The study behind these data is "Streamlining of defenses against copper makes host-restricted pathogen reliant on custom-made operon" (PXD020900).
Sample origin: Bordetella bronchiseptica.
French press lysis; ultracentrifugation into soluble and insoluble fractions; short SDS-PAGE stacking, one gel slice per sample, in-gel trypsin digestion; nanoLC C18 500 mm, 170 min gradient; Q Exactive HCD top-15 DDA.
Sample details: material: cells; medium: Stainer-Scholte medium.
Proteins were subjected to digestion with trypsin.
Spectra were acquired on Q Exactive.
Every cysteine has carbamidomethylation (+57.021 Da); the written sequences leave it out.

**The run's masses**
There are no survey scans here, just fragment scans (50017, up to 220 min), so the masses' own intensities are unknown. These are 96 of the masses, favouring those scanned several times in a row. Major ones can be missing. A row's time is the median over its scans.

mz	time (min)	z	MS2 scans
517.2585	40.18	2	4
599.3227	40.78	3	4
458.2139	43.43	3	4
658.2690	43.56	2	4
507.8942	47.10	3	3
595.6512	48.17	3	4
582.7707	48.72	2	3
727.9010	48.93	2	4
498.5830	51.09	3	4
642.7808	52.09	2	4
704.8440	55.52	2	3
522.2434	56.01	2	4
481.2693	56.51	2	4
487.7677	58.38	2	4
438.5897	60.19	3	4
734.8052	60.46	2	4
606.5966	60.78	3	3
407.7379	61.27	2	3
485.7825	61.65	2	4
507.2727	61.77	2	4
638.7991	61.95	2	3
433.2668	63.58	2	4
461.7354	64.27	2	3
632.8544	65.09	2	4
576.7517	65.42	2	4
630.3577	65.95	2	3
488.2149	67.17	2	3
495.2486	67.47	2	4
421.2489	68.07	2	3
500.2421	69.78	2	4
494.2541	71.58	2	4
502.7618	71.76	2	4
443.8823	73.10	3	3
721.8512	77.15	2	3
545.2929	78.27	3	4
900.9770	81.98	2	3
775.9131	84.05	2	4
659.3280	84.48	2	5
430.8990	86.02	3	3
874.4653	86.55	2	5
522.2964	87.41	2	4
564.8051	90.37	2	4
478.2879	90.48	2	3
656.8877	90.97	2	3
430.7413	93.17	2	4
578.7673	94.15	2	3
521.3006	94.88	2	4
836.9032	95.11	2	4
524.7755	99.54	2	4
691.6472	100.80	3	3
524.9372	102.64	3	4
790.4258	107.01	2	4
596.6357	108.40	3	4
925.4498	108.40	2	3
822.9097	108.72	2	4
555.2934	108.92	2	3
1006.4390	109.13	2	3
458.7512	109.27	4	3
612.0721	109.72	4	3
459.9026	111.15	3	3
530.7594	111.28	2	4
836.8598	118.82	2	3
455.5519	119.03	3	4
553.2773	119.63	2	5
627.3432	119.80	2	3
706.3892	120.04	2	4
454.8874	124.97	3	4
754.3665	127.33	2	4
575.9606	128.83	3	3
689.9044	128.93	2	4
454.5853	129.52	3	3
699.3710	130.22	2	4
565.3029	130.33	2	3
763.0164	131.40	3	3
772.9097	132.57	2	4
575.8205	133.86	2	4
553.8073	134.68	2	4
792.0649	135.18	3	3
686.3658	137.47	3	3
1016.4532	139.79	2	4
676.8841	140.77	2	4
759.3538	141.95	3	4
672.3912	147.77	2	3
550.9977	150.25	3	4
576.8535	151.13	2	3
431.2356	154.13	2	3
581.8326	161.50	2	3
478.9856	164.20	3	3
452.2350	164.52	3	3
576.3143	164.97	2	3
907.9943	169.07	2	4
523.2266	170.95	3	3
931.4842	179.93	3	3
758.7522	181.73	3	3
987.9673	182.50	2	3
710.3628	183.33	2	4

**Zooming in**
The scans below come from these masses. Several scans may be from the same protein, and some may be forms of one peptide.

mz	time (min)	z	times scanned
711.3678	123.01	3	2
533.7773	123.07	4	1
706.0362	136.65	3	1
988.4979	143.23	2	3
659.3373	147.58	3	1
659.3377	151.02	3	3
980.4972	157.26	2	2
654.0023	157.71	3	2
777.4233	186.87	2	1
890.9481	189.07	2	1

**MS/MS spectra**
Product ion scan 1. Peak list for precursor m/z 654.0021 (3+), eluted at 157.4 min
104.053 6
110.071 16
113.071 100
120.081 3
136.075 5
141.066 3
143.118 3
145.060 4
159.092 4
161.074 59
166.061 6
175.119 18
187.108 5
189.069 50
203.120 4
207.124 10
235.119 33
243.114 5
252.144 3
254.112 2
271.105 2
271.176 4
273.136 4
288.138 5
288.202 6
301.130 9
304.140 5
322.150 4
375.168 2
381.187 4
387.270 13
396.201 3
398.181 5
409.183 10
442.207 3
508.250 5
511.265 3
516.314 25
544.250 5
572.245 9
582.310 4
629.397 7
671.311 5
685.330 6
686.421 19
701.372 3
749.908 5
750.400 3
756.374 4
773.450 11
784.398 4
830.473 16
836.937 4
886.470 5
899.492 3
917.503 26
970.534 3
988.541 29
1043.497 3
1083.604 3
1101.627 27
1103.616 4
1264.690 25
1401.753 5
Fragment matches:
161.074: a2
189.069: b2
235.119: internal PH
988.541: y10
1101.627: y11
917.503: y9
516.314: y4
1264.690: y12
686.421: y6
175.119: y1
830.473: y8
110.071: H immonium
387.270: y3
773.450: y7
207.124: internal PH-CO
409.183: internal SSPH
301.130: internal HY
629.397: y5
288.202: y2
104.053: M immonium
398.181: internal PHY
288.138: b3
304.140: internal SPH-H2O
749.908: y14²⁺
136.075: Y immonium
1401.753: y13
187.108: internal VS
886.470: y17²⁺
145.060: internal SG
273.136: internal HY-CO
271.176: y2-NH3
322.150: internal SPH
836.937: y16²⁺
1043.497: b10
1083.604: y11-H2O
701.372: y13²⁺
511.265: internal PHYL
899.492: y9-H2O
970.534: y10-H2O
375.168: b4
Plausible peptides:
- GMVSSPHYLASGSGLEVLR | high
Protein: Glutathione hydrolase proenzyme (ggt_1, A0ABR4RG73)

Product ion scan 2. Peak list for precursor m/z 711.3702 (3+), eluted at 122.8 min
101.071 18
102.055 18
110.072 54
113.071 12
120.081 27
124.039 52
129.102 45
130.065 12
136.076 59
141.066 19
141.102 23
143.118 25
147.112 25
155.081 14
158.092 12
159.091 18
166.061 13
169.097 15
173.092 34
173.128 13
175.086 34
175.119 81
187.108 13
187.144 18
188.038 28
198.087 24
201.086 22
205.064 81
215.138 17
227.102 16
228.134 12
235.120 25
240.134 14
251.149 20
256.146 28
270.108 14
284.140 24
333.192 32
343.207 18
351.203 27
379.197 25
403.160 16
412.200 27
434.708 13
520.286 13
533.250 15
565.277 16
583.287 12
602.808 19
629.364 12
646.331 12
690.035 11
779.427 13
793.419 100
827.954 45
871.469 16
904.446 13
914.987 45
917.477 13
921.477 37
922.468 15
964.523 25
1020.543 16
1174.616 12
Fragment matches:
205.064: b2
175.119: y1
136.076: Y immonium
110.072: H immonium
827.954: y15²⁺
914.987: y17²⁺
964.523: y18²⁺
141.066: b2-CH4SO
102.055: E immonium
871.469: y16²⁺
240.134: b3-CH4SO
779.427: y14²⁺
158.092: y1-NH3
629.364: y12²⁺
690.035: prec-CH4SO³⁺
Plausible peptides:
- GM(ox)VSSPHYLASGSGLEVLRR | fairly high
Protein: Glutathione hydrolase proenzyme (ggt_1, A0ABR4RG73)

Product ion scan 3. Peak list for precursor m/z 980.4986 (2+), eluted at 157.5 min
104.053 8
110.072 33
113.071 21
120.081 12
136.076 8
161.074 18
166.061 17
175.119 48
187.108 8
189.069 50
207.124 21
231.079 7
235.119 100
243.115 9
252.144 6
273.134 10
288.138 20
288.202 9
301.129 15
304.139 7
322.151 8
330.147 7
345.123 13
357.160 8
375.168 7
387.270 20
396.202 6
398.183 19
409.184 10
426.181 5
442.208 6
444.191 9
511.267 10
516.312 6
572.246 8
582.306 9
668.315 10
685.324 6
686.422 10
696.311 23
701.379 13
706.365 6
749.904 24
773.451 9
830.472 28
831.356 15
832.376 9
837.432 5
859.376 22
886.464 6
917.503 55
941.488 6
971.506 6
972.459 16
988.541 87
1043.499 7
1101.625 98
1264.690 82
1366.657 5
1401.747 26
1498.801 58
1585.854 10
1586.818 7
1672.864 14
The same neutral mass as scan 1, at another charge and at about the same time. The peaks in common include that scan's y9, y10, y11, y12, y13, y13²⁺, y14²⁺ and y17²⁺.
Fragment matches:
235.119: internal PH
1101.625: y11
988.541: y10
1264.690: y12
1498.801: y14
917.503: y9
189.069: b2
175.119: y1
110.072: H immonium
830.472: y8
1401.747: y13
749.904: y14²⁺
696.311: b7
859.376: b8
207.124: internal PH-CO
288.138: b3
387.270: y3
398.183: internal PHY
161.074: a2
972.459: b9
301.129: internal HY
1672.864: y16
701.379: y13²⁺
273.134: internal HY-CO
686.422: y6
511.267: internal PHYL
668.315: a7
409.184: internal SSPH
582.306: internal PHYLA
444.191: b5-H2O
773.451: y7
288.202: y2
104.053: M immonium
187.108: internal VS
136.076: Y immonium
322.151: internal SPH
357.160: b4-H2O
1043.499: b10
304.139: internal SPH-H2O
375.168: b4
886.464: y17²⁺
516.312: y4
Plausible peptides:
- GMVSSPHYLASGSGLEVLR | high
Protein: Glutathione hydrolase proenzyme (ggt_1, A0ABR4RG73)

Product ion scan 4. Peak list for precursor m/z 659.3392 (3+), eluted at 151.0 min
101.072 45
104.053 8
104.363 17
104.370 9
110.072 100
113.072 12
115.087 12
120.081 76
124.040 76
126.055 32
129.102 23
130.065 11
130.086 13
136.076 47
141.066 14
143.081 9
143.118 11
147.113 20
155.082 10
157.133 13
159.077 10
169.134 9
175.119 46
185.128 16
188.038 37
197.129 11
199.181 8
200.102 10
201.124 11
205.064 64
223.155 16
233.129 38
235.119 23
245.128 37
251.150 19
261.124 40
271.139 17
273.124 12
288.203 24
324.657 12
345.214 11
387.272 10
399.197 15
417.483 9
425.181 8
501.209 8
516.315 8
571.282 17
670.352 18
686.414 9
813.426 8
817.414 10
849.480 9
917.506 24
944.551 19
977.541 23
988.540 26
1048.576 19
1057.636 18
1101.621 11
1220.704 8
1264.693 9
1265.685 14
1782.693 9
Compared with scan 1, the neutral mass is about 16.01 Da heavier. The peaks in common include scan 1's y2, y3, y4, y6, y9, y10, y11 and y12.
Fragment matches:
110.072: H immonium
205.064: b2
136.076: Y immonium
175.119: y1
988.540: y10
288.203: y2
917.506: y9
141.066: b2-CH4SO
1101.621: y11
387.272: y3
686.414: y6
1264.693: y12
516.315: y4
104.053: M immonium
Plausible peptides:
- GM(ox)VSSPHYLASGSGLEVLR | fairly high
Protein: Glutathione hydrolase proenzyme (ggt_1, A0ABR4RG73)

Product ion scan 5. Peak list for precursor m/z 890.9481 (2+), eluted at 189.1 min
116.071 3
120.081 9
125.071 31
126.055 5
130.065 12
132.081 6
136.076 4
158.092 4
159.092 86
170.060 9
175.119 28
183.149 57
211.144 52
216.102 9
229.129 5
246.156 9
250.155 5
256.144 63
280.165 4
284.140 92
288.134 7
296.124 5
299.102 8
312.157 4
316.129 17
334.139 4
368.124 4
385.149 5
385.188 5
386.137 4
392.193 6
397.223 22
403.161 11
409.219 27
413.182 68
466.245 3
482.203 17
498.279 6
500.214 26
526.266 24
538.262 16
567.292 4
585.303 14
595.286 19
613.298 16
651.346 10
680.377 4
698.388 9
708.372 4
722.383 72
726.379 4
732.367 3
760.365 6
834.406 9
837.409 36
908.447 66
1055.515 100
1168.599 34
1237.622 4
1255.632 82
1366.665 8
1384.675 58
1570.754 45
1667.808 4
Fragment matches:
1055.515: y9
284.140: internal PW
159.092: W immonium
1255.632: y11
722.383: y6
413.182: internal PWE
908.447: y8
256.144: internal PW-CO
1384.675: y12
183.149: a2
211.144: b2
1570.754: y13
837.409: y7
1168.599: y10
175.119: y1
409.219: y3
500.214: internal PWES
526.266: b4
397.223: b3
595.286: b5-H2O
316.129: internal WE
613.298: b5
538.262: y4
585.303: a5
403.161: internal WES
651.346: y5
834.406: y14²⁺
246.156: y2
698.388: a6
120.081: F immonium
1366.665: y12-H2O
288.134: internal WE-CO
760.365: internal PWESLF
392.193: y3-NH3
385.149: internal WES-H2O
229.129: y2-NH3
1667.808: y14
708.372: b6-H2O
158.092: y1-NH3
136.076: Y immonium
334.139: internal FAD
726.379: b6
1237.622: y11-H2O
Plausible peptides:
- LPWESLFADAIEYAR | high
Protein: Glutathione hydrolase proenzyme (ggt_1, A0ABR4RG73)

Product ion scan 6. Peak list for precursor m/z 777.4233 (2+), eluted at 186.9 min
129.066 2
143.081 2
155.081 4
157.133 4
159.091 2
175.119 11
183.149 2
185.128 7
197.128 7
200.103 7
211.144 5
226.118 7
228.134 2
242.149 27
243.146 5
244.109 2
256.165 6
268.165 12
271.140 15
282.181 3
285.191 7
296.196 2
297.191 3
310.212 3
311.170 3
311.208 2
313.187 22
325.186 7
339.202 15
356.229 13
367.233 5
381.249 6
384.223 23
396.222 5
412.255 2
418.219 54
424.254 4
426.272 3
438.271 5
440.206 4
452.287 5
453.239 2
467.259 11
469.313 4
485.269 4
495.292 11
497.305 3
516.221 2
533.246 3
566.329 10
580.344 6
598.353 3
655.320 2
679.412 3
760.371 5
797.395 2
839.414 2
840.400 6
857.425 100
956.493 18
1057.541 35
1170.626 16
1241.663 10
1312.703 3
Fragment matches:
857.425: y8
418.219: y3
1057.541: y10
242.149: b3
384.223: b5
313.187: b4
956.493: y9
1170.626: y11
356.229: a5
175.119: y1
1241.663: y12
185.128: internal AL
197.128: internal VP
285.191: a4
226.118: internal PGA
325.186: internal VPGA
840.400: y8-NH3
256.165: internal ALA
580.344: b7-H2O
760.371: y7
157.133: internal AL-CO
155.081: internal PG
469.313: a6
497.305: b6
679.412: b8-H2O
1312.703: y13
533.246: y4
598.353: b7
129.066: b2
228.134: internal GAV
143.081: internal AA
839.414: y8-H2O
244.109: internal GW
516.221: y4-NH3
159.091: W immonium
Plausible peptides:
- GALAALTVPGAVDGWR | high
Protein: Glutathione hydrolase proenzyme (ggt_1, A0ABR4RG73)

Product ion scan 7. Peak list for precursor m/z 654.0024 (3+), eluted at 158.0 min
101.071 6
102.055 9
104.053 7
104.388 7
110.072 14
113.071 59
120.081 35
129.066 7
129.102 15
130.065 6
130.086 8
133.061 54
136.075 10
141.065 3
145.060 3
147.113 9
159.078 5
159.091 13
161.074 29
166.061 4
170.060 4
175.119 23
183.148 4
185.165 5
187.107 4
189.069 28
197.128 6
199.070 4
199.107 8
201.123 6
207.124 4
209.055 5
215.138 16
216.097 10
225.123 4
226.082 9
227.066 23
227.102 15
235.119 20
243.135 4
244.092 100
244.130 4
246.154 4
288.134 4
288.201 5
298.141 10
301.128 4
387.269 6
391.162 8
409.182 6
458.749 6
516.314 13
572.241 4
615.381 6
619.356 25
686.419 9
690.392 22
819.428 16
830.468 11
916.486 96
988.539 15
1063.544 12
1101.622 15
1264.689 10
Same precursor as scan 1. The peaks in common include scan 1's y2, y3, y4, y6, y8, y10, y11 and y12.
Fragment matches:
161.074: a2
189.069: b2
175.119: y1
988.539: y10
1101.622: y11
110.072: H immonium
516.314: y4
830.468: y8
136.075: Y immonium
216.097: internal ASG
1264.689: y12
102.055: E immonium
686.419: y6
104.053: M immonium
387.269: y3
409.182: internal SSPH
288.201: y2
288.134: b3
Plausible peptides:
- GMVSSPHYLASGSGLEVLR | high
Protein: Glutathione hydrolase proenzyme (ggt_1, A0ABR4RG73)

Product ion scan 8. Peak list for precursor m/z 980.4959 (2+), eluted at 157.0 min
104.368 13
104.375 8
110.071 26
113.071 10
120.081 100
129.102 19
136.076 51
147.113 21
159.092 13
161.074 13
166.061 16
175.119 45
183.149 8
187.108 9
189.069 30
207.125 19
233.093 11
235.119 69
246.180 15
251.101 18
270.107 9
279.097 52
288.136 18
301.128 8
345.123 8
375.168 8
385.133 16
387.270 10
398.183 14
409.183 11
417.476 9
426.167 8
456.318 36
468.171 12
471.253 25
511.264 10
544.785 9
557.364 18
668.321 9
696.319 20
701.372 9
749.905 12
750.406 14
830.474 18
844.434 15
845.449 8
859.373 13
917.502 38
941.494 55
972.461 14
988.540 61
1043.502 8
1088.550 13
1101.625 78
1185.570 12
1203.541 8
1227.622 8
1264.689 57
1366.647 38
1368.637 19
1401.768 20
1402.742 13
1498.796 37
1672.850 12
The same precursor as scan 3. The peaks in common include that scan's y9, y10, y11, y12, y13²⁺, y14, y14²⁺ and y16.
Fragment matches:
1101.625: y11
235.119: internal PH
988.540: y10
1264.689: y12
136.076: Y immonium
175.119: y1
917.502: y9
1498.796: y14
189.069: b2
110.071: H immonium
696.319: b7
207.125: internal PH-CO
288.136: b3
830.474: y8
398.183: internal PHY
750.406: y14²⁺ isotope
972.461: b9
859.373: b8
161.074: a2
749.905: y14²⁺
1672.850: y16
409.183: internal SSPH
387.270: y3
511.264: internal PHYL
701.372: y13²⁺
668.321: a7
187.108: internal VS
301.128: internal HY
375.168: b4
1043.502: b10
Plausible peptides:
- GMVSSPHYLASGSGLEVLR | fairly high
Protein: Glutathione hydrolase proenzyme (ggt_1, A0ABR4RG73)

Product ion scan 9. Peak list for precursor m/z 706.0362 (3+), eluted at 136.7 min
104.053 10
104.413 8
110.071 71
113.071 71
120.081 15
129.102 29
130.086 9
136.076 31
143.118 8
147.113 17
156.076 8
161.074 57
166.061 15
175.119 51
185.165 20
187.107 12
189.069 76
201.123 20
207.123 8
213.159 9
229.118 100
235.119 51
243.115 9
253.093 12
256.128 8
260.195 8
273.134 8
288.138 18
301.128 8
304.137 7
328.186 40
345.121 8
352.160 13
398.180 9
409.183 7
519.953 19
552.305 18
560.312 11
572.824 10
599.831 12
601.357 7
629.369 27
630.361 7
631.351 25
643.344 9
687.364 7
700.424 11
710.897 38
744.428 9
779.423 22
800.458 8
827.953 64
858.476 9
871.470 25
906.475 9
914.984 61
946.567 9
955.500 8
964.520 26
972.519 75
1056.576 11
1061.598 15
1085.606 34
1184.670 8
Against scan 2, this peptide measures about 16.00 Da lighter. Shared peaks include that scan's y1, y12²⁺, y14²⁺, y15²⁺, y16²⁺, y17²⁺ and y18²⁺.
Fragment matches:
189.069: b2
110.071: H immonium
827.953: y15²⁺
914.984: y17²⁺
161.074: a2
175.119: y1
235.119: internal PH
710.897: y13²⁺
136.076: Y immonium
629.369: y12²⁺
964.520: y18²⁺
871.470: y16²⁺
779.423: y14²⁺
185.165: internal VL-CO
288.138: b3
187.107: internal VS
1056.576: y10-NH3
104.053: M immonium
572.824: y11²⁺
398.180: internal PHY
906.475: y17-NH3²⁺
213.159: internal VL
207.123: internal PH-CO
273.134: internal HY-CO
301.128: internal HY
409.183: internal SSPH
Plausible peptides:
- GMVSSPHYLASGSGLEVLRR | fairly high
Protein: Glutathione hydrolase proenzyme (ggt_1, A0ABR4RG73)
Likely co-fragmented peptide: VEVIGGNIATAAAAR [z=2] - b2 229.118, b3 328.186, y6 560.312, y7 631.351, y9 858.476, y11 972.519, y12 1085.606, y13 1184.670

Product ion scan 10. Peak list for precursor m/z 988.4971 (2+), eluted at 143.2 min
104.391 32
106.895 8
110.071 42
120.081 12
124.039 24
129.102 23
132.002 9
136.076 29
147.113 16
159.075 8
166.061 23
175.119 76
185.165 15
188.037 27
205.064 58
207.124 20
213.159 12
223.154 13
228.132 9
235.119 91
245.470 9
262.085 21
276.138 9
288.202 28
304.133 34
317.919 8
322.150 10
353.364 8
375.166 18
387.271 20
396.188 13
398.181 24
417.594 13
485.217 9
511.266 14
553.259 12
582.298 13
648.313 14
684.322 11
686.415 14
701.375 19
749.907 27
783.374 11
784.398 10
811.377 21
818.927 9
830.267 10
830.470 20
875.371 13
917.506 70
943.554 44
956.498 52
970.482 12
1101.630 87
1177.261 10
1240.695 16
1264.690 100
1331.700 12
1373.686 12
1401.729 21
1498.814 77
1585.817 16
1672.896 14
Same neutral mass as scan 4, at another charge, but 8 min earlier. The peaks in common include scan 4's b2, y1, y2, y3, y6, y9, y11 and y12.
Fragment matches:
1264.690: y12
235.119: internal PH
1101.630: y11
1498.814: y14
175.119: y1
917.506: y9
205.064: b2
956.498: prec-CH4SO²⁺
110.071: H immonium
304.133: b3
136.076: Y immonium
288.202: y2
749.907: y14²⁺
398.181: internal PHY
811.377: b8-CH4SO
1401.729: y13
207.124: internal PH-CO
830.470: y8
387.271: y3
701.375: y13²⁺
1585.817: y15
185.165: internal VL-CO
511.266: internal PHYL
1672.896: y16
686.415: y6
648.313: b7-CH4SO
875.371: b8
213.159: internal VL
322.150: internal SPH
276.138: a3
485.217: internal SPHY
159.075: internal AS
Plausible peptides:
- GM(ox)VSSPHYLASGSGLEVLR | high
Protein: Glutathione hydrolase proenzyme (ggt_1, A0ABR4RG73)

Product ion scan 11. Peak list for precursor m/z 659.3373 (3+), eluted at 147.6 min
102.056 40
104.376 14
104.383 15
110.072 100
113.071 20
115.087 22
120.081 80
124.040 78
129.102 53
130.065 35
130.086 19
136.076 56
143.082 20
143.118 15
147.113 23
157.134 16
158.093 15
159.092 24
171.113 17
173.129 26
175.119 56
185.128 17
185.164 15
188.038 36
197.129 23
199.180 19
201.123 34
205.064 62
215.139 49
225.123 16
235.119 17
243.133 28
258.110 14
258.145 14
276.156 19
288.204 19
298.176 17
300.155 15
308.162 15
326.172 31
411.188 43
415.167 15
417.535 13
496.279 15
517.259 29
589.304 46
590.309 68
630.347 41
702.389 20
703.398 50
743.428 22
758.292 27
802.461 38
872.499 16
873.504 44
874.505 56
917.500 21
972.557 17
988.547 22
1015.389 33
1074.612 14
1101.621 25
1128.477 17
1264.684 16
The same precursor as scan 4, but 3 min earlier. The peaks in common include scan 4's b2, y1, y2, y9, y10, y11 and y12.
Fragment matches:
110.072: H immonium
205.064: b2
136.076: Y immonium
175.119: y1
102.056: E immonium
1101.621: y11
988.547: y10
917.500: y9
288.204: y2
1264.684: y12
300.155: internal GLE
158.093: y1-NH3
258.145: internal SGL
Plausible peptides:
- GM(ox)VSSPHYLASGSGLEVLR | fairly high
Protein: Glutathione hydrolase proenzyme (ggt_1, A0ABR4RG73)

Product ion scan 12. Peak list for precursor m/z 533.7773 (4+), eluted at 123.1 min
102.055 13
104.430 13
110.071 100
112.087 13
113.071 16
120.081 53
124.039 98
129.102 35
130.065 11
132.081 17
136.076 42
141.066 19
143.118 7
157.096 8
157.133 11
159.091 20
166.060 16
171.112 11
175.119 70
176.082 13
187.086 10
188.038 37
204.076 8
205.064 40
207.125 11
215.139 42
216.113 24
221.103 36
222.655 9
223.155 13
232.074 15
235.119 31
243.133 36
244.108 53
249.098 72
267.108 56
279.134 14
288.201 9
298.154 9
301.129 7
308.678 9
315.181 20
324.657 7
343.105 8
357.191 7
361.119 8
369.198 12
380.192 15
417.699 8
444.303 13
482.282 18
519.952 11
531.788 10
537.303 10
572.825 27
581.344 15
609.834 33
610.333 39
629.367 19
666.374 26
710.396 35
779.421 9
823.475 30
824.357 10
The same neutral mass as scan 2, at another charge and at about the same time. The peaks in common include scan 2's b2, y1, y12²⁺ and y14²⁺.
Fragment matches:
110.071: H immonium
175.119: y1
136.076: Y immonium
205.064: b2
572.825: y11²⁺
141.066: b2-CH4SO
629.367: y12²⁺
444.303: y3
112.087: R-NH3 immonium
102.055: E immonium
519.952: y14³⁺
537.303: y10²⁺
222.655: y3²⁺
779.421: y14²⁺
Plausible peptides:
- GM(ox)VSSPHYLASGSGLEVLRR | fairly high
Protein: Glutathione hydrolase proenzyme (ggt_1, A0ABR4RG73)

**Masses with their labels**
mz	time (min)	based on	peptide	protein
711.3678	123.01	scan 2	GM(ox)VSSPHYLASGSGLEVLRR	Glutathione hydrolase proenzyme (A0ABR4RG73)
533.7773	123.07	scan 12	GM(ox)VSSPHYLASGSGLEVLRR	Glutathione hydrolase proenzyme (A0ABR4RG73)
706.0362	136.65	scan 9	GMVSSPHYLASGSGLEVLRR	Glutathione hydrolase proenzyme (A0ABR4RG73)
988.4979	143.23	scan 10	GM(ox)VSSPHYLASGSGLEVLR	Glutathione hydrolase proenzyme (A0ABR4RG73)
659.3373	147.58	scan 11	GM(ox)VSSPHYLASGSGLEVLR	Glutathione hydrolase proenzyme (A0ABR4RG73)
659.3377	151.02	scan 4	GM(ox)VSSPHYLASGSGLEVLR	Glutathione hydrolase proenzyme (A0ABR4RG73)
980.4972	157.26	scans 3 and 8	GMVSSPHYLASGSGLEVLR	Glutathione hydrolase proenzyme (A0ABR4RG73)
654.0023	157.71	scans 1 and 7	GMVSSPHYLASGSGLEVLR	Glutathione hydrolase proenzyme (A0ABR4RG73)
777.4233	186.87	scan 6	GALAALTVPGAVDGWR	Glutathione hydrolase proenzyme (A0ABR4RG73)
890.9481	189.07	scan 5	LPWESLFADAIEYAR	Glutathione hydrolase proenzyme (A0ABR4RG73)

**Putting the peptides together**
- Scans 1, 2, 3, 4, 5, 6, 7, 8, 9, 10, 11 and 12: 4 peptides of Glutathione hydrolase proenzyme (ggt_1, A0ABR4RG73). These scans cover residues 19-38, 110-125 and 134-148 of its 553 residues.